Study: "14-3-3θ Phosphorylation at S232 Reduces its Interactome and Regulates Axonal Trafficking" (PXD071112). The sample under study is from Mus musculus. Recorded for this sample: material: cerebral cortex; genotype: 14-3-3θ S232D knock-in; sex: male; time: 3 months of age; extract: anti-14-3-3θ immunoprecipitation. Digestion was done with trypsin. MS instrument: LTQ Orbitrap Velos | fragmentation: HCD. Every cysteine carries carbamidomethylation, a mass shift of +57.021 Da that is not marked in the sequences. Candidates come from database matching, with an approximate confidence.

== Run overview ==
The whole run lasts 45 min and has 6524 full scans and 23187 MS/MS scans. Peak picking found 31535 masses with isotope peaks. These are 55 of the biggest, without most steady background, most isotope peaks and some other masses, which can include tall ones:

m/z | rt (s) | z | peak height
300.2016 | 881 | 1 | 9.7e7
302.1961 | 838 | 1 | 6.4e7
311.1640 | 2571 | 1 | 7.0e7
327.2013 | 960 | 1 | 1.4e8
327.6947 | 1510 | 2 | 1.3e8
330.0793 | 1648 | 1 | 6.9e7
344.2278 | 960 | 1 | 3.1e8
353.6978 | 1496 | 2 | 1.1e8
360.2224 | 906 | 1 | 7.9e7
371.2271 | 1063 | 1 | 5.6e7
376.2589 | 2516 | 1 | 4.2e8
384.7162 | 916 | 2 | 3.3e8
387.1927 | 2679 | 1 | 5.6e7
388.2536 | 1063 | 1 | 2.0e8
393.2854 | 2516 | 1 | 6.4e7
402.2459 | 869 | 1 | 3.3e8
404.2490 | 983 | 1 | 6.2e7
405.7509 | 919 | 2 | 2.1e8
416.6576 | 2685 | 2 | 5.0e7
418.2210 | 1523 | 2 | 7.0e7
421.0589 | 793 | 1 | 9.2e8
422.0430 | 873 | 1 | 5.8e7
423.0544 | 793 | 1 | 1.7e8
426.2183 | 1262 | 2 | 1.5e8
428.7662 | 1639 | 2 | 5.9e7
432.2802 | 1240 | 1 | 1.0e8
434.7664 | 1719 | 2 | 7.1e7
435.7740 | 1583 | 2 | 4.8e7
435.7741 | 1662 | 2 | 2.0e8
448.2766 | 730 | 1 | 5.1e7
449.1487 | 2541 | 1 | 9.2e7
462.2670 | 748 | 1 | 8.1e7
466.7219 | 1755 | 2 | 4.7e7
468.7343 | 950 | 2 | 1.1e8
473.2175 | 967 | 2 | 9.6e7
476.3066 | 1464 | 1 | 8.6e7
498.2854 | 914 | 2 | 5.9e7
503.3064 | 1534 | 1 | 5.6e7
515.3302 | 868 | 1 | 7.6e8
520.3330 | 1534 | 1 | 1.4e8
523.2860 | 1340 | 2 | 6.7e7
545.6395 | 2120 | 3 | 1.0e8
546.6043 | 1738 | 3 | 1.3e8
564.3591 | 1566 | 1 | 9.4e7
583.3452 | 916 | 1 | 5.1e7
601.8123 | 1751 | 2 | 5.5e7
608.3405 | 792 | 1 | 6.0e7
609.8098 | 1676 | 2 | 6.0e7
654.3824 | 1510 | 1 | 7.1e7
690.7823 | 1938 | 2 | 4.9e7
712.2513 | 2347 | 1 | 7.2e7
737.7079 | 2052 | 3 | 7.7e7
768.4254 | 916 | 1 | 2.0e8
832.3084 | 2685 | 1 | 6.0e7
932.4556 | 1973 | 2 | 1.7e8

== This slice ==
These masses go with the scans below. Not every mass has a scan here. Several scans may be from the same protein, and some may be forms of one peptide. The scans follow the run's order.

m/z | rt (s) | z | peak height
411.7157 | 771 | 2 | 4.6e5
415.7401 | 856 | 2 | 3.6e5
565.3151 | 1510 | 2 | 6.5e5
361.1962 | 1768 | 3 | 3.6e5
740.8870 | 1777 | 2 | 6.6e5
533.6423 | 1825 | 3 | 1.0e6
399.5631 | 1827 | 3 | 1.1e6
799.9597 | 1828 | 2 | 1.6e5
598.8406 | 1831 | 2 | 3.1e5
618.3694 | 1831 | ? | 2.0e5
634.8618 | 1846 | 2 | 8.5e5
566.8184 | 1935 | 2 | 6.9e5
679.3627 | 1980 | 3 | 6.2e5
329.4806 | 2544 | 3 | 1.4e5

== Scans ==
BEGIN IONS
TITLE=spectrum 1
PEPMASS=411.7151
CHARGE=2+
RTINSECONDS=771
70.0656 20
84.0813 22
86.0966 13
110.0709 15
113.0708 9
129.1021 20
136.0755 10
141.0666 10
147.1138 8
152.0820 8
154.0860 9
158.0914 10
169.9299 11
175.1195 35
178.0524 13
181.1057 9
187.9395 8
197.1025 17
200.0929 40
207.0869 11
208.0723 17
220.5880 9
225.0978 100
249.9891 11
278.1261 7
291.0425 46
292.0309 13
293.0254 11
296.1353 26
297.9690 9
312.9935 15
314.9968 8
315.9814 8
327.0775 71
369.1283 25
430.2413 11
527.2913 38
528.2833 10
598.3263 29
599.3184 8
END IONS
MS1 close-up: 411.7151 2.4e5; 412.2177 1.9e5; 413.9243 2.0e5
Leading candidate: SHAPPGTR
P(correct): 95%
Alternatives: none close
Fragment assignments: 225.0978 -> b2, 527.2913 -> y5, 175.1195 -> y1, 598.3263 -> y6, 296.1353 -> b3, 70.0656 -> imm P, 197.1025 -> a2, 110.0709 -> imm H, 207.0869 -> b2-H2O, 430.2413 -> y4, 158.0914 -> y1-NH3, 278.1261 -> b3-H2O

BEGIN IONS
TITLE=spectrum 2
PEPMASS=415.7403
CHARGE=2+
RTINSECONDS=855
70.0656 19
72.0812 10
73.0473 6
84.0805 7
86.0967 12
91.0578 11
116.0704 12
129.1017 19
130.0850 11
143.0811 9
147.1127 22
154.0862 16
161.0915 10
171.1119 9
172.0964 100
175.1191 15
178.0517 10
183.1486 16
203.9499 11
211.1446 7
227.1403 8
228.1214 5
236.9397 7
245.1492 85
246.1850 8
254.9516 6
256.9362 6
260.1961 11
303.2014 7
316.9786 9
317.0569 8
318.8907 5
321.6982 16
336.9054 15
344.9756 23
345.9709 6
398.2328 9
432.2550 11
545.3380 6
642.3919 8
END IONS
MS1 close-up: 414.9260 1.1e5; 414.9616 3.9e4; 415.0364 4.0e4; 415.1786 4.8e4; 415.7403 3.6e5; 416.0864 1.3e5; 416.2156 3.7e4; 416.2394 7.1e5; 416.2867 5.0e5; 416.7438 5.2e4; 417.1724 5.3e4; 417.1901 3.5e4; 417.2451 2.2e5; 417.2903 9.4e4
Leading candidate: STPLKER
P(correct): 95%
Alternatives: none close
Fragment assignments: 70.0656 -> imm P, 321.6982 -> y5(2+), 175.1191 -> y1, 86.0967 -> imm L/I, 432.2550 -> y3, 161.0915 -> a2, 642.3919 -> y5, 84.0805 -> imm K-NH3, 545.3380 -> y4

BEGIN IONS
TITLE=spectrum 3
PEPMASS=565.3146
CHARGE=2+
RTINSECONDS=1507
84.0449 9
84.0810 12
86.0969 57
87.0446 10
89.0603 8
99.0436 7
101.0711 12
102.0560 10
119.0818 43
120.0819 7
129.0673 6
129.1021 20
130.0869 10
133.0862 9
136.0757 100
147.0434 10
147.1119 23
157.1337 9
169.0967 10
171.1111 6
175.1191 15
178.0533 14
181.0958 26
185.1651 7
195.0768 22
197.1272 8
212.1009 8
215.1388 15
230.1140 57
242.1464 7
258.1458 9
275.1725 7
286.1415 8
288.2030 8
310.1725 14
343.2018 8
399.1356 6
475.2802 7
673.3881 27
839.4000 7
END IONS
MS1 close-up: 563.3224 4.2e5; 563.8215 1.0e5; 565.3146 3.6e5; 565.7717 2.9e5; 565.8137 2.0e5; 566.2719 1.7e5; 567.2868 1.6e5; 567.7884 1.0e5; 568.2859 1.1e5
Leading candidate: TQLNPTSLQK
P(correct): 99%
Alternatives: none close
Fragment assignments: 86.0969 -> imm L/I, 230.1140 -> b2, 673.3881 -> y6, 147.1119 -> y1, 129.1021 -> y1-H2O, 101.0711 -> imm Q, 84.0810 -> imm K-NH3, 130.0869 -> y1-NH3, 84.0449 -> imm Q-NH3, 258.1458 -> y2-NH3, 343.2018 -> b3, 286.1415 -> int. PTS, 212.1009 -> b2-H2O, 275.1725 -> y2, 475.2802 -> y4

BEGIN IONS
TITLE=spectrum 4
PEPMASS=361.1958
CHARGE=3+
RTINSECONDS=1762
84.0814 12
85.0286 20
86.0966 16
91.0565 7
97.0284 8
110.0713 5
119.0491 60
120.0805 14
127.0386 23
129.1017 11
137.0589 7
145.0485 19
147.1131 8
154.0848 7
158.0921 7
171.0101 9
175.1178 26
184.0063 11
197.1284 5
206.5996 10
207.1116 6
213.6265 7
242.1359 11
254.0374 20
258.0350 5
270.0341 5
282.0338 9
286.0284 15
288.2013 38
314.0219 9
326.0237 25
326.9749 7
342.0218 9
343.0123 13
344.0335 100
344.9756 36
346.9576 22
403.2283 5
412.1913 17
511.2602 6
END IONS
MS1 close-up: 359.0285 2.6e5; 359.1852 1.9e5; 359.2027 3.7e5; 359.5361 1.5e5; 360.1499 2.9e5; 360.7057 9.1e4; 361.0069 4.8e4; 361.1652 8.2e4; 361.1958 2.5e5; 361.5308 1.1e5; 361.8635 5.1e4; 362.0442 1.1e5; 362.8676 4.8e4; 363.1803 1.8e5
Leading candidate: [Delta:H(2)C(2)]-GGDRVPADLR
P(correct): 75%
Alternatives: none close
Fragment assignments: 288.2013 -> y2, 175.1178 -> y1, 412.1913 -> b4, 86.0966 -> imm L/I, 206.5996 -> b4(2+), 158.0921 -> y1-NH3, 511.2602 -> b5, 403.2283 -> y3

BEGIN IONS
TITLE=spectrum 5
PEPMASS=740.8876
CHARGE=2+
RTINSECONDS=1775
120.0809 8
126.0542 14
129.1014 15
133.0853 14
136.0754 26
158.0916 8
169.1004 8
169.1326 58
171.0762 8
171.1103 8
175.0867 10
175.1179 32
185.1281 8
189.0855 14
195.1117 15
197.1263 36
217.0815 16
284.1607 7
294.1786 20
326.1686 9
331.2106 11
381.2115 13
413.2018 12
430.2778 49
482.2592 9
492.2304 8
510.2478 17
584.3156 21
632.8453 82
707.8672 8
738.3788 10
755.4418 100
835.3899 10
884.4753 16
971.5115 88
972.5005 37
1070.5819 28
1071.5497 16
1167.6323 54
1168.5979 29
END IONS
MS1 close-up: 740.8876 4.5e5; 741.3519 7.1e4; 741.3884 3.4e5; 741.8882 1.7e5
Leading candidate: SEPPVSEPLDVVGR
P(correct): 99%
Alternatives: none close
Fragment assignments: 755.4418 -> y7, 971.5115 -> y9, 632.8453 -> y12(2+), 169.1326 -> int. PV-CO, 1167.6323 -> y11, 430.2778 -> y4, 197.1263 -> int. PV, 175.1179 -> y1, 1070.5819 -> y10, 584.3156 -> y11(2+), 294.1786 -> int. PPV, 510.2478 -> b5, 217.0815 -> b2, 884.4753 -> y8, 195.1117 -> int. PP, 189.0855 -> a2, 381.2115 -> int. PPVS, 413.2018 -> int. PVSE, 331.2106 -> y3, 482.2592 -> a5, 326.1686 -> int. PLD, 158.0916 -> y1-NH3, 284.1607 -> int. PVS

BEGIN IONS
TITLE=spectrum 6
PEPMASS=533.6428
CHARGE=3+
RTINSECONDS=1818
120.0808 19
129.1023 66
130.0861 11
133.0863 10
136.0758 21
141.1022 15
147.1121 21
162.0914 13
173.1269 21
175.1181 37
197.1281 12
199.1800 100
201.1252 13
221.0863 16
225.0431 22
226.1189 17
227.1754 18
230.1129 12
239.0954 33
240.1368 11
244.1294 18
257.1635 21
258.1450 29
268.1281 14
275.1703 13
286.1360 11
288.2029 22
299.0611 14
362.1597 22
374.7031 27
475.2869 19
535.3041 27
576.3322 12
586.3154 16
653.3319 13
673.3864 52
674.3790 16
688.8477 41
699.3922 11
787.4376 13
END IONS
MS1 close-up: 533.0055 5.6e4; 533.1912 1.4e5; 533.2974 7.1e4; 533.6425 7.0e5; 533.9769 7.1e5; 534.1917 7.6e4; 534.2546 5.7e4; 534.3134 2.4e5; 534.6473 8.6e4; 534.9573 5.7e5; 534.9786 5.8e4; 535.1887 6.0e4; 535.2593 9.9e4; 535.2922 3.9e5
Against scan 3, this peptide measures about 469.29 Da heavier. Shared peaks include scan 3's y1, y2, y4 and y6. Shifted by that mass: scan 3's b2 to 699.3922 (b6 here).
Leading candidate: IIDKTQLNPTSLQK
P(correct): 99%
Alternatives: none close
Fragment assignments: 199.1800 -> a2, 129.1023 -> y1-H2O, 673.3864 -> y6, 258.1450 -> y2-NH3, 147.1121 -> y1, 475.2869 -> y4, 227.1754 -> b2, 275.1703 -> y2, 787.4376 -> y7, 576.3322 -> y5, 130.0861 -> y1-NH3, 699.3922 -> b6

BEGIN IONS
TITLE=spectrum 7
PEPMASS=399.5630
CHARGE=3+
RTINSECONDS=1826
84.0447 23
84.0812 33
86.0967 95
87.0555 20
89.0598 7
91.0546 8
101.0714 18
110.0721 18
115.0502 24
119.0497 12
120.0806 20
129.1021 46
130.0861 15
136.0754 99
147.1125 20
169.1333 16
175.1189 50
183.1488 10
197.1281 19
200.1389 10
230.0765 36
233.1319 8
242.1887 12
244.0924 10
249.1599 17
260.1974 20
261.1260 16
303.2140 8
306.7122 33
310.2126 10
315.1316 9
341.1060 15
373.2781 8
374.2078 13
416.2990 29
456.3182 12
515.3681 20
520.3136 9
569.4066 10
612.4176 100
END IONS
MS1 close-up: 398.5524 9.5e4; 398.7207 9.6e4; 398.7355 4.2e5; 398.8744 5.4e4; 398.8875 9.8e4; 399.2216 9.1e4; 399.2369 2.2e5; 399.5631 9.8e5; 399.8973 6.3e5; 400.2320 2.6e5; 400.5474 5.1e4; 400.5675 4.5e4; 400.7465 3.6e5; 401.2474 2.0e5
Leading candidate: GGQDNIPVLKR
P(correct): 99%
Alternatives: none close
Fragment assignments: 612.4176 -> y5, 86.0967 -> imm L/I, 175.1189 -> y1, 230.0765 -> int. DN, 306.7122 -> y5(2+), 84.0812 -> imm K-NH3, 416.2990 -> y3, 115.0502 -> b2, 84.0447 -> imm Q-NH3, 515.3681 -> y4, 87.0555 -> a2, 197.1281 -> int. PV, 101.0714 -> imm Q, 169.1333 -> int. PV-CO, 341.1060 -> b4-NH3, 242.1887 -> int. LK, 310.2126 -> int. IPV, 200.1389 -> y3-NH3(2+), 244.0924 -> int. QD, 303.2140 -> y2

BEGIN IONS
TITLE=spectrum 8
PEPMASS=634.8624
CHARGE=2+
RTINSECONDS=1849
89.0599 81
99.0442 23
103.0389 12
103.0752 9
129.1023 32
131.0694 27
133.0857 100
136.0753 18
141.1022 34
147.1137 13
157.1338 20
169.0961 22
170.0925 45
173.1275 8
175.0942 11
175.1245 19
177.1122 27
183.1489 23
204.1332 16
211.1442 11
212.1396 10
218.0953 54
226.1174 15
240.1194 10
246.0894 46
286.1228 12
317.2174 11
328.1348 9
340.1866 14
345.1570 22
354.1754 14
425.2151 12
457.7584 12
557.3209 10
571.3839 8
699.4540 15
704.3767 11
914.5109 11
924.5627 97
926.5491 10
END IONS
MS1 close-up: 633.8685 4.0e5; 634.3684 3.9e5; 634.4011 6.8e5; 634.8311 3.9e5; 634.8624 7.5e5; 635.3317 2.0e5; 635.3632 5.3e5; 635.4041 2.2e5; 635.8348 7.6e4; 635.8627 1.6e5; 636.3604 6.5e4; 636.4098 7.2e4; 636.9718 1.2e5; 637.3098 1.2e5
Leading candidate: NMVPQQALVIR
P(correct): 90%
Alternatives: none close
Fragment assignments: 924.5627 -> y8, 218.0953 -> a2, 246.0894 -> b2, 345.1570 -> b3, 699.4540 -> y6, 354.1754 -> int. PQQ, 425.2151 -> int. PQQA, 328.1348 -> b3-NH3, 571.3839 -> y5

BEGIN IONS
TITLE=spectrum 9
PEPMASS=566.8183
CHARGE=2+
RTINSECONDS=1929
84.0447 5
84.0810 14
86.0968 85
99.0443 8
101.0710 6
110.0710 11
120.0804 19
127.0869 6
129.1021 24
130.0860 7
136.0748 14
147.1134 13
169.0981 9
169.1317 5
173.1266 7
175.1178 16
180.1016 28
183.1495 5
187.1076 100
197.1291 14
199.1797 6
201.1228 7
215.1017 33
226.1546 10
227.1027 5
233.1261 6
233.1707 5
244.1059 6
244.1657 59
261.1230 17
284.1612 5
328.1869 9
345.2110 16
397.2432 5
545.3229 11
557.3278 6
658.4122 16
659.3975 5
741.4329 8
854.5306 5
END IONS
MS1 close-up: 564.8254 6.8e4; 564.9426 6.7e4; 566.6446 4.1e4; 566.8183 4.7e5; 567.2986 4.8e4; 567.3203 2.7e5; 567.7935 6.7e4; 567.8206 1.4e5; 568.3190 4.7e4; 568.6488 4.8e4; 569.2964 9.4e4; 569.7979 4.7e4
Leading candidate: DVLM[Oxidation]ISLTPK
P(correct): 99%
Alternatives: none close
Fragment assignments: 187.1076 -> a2, 86.0968 -> imm L/I, 244.1657 -> y2, 215.1017 -> b2, 129.1021 -> y1-H2O, 658.4122 -> y6, 345.2110 -> y3, 84.0810 -> imm K-NH3, 147.1134 -> y1, 545.3229 -> y5, 226.1546 -> y2-H2O, 328.1869 -> b3, 130.0860 -> y1-NH3, 201.1228 -> int. IS, 173.1266 -> int. IS-CO, 854.5306 -> y8-CH4SO

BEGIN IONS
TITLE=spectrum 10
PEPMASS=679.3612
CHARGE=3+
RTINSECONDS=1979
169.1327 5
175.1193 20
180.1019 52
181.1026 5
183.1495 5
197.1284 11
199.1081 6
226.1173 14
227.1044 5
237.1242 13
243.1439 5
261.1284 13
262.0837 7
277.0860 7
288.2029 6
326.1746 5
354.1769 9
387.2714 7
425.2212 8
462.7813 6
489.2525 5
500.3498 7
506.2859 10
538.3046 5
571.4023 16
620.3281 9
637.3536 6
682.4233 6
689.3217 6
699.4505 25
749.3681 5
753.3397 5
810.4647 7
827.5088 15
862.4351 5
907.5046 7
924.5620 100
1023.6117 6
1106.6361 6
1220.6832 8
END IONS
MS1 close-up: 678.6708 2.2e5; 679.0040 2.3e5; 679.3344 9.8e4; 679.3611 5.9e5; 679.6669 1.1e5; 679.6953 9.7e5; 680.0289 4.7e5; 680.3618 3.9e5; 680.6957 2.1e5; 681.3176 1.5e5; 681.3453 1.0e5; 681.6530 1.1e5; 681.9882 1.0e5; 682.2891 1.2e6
Leading candidate: IM[Oxidation]ESFKNM[Oxidation]VPQQALVIR
P(correct): 99%
Alternatives: none close
Fragment assignments: 924.5620 -> y8, 699.4505 -> y6, 175.1193 -> y1, 571.4023 -> y5, 827.5088 -> y7, 226.1173 -> int. PQ, 261.1284 -> b2, 197.1284 -> b2-CH4SO, 354.1769 -> int. PQQ, 277.0860 -> int. M[Oxidation]E, 387.2714 -> y3, 500.3498 -> y4, 262.0837 -> int. NM[Oxidation], 682.4233 -> y6-NH3, 288.2029 -> y2, 462.7813 -> y8(2+), 489.2525 -> int. KNM[Oxidation]V, 243.1439 -> int. KN

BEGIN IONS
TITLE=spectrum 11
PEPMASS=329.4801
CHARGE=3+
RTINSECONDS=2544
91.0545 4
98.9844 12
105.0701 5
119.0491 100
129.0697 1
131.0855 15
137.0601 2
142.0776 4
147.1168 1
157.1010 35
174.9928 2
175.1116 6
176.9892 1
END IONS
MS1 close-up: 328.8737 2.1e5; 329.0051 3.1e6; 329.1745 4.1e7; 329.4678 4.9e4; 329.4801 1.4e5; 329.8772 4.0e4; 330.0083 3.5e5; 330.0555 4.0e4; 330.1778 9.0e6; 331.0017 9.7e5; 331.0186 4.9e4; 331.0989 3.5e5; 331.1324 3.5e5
Leading candidate: no reliable match

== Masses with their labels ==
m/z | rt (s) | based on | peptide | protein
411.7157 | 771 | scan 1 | SHAPPGTR | Bsn
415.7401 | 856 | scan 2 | STPLKER | Pacs1
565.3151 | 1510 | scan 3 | TQLNPTSLQK | Mark1 (or a close relative)
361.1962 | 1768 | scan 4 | [Delta:H(2)C(2)]-GGDRVPADLR (uncertain) | Atp1a3 (or a close relative), if the peptide is right
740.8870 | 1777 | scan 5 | SEPPVSEPLDVVGR | Pacs1
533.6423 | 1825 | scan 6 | IIDKTQLNPTSLQK | Mark1 (or a close relative)
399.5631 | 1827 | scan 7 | GGQDNIPVLKR | Atp1a3
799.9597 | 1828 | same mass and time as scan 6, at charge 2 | IIDKTQLNPTSLQK | Mark1 (or a close relative)
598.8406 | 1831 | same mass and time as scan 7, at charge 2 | GGQDNIPVLKR | Atp1a3
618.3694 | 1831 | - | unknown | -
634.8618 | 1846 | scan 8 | NMVPQQALVIR | Atp1a3 (or a close relative)
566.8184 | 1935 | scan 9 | DVLM[Oxidation]ISLTPK | Ighg
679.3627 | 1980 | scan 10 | IM[Oxidation]ESFKNM[Oxidation]VPQQALVIR | Atp1a3 (or a close relative)
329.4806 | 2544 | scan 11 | unknown | -

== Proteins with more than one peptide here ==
- Scans 2 and 5: 2 peptides of Phosphofurin acidic cluster sorting protein 1 (Pacs1, Q8K212). These scans cover residues 508-514 and 694-707 of its 961 residues.
- Scans 3 and 6: 2 peptides of Serine/threonine-protein kinase MARK1 (Mark1, Q8VHJ5). These scans cover residues 90-103 of its 795 residues. Each could also come from a close relative.
- Scans 7, 8 and 10: 3 peptides of Sodium/potassium-transporting ATPase subunit alpha-3 (Atp1a3, Q6PIC6). These scans cover residues 147-163 and 425-435 of its 1013 residues. 2 of the peptides could also come from a close relative. Scan 4 may belong here too.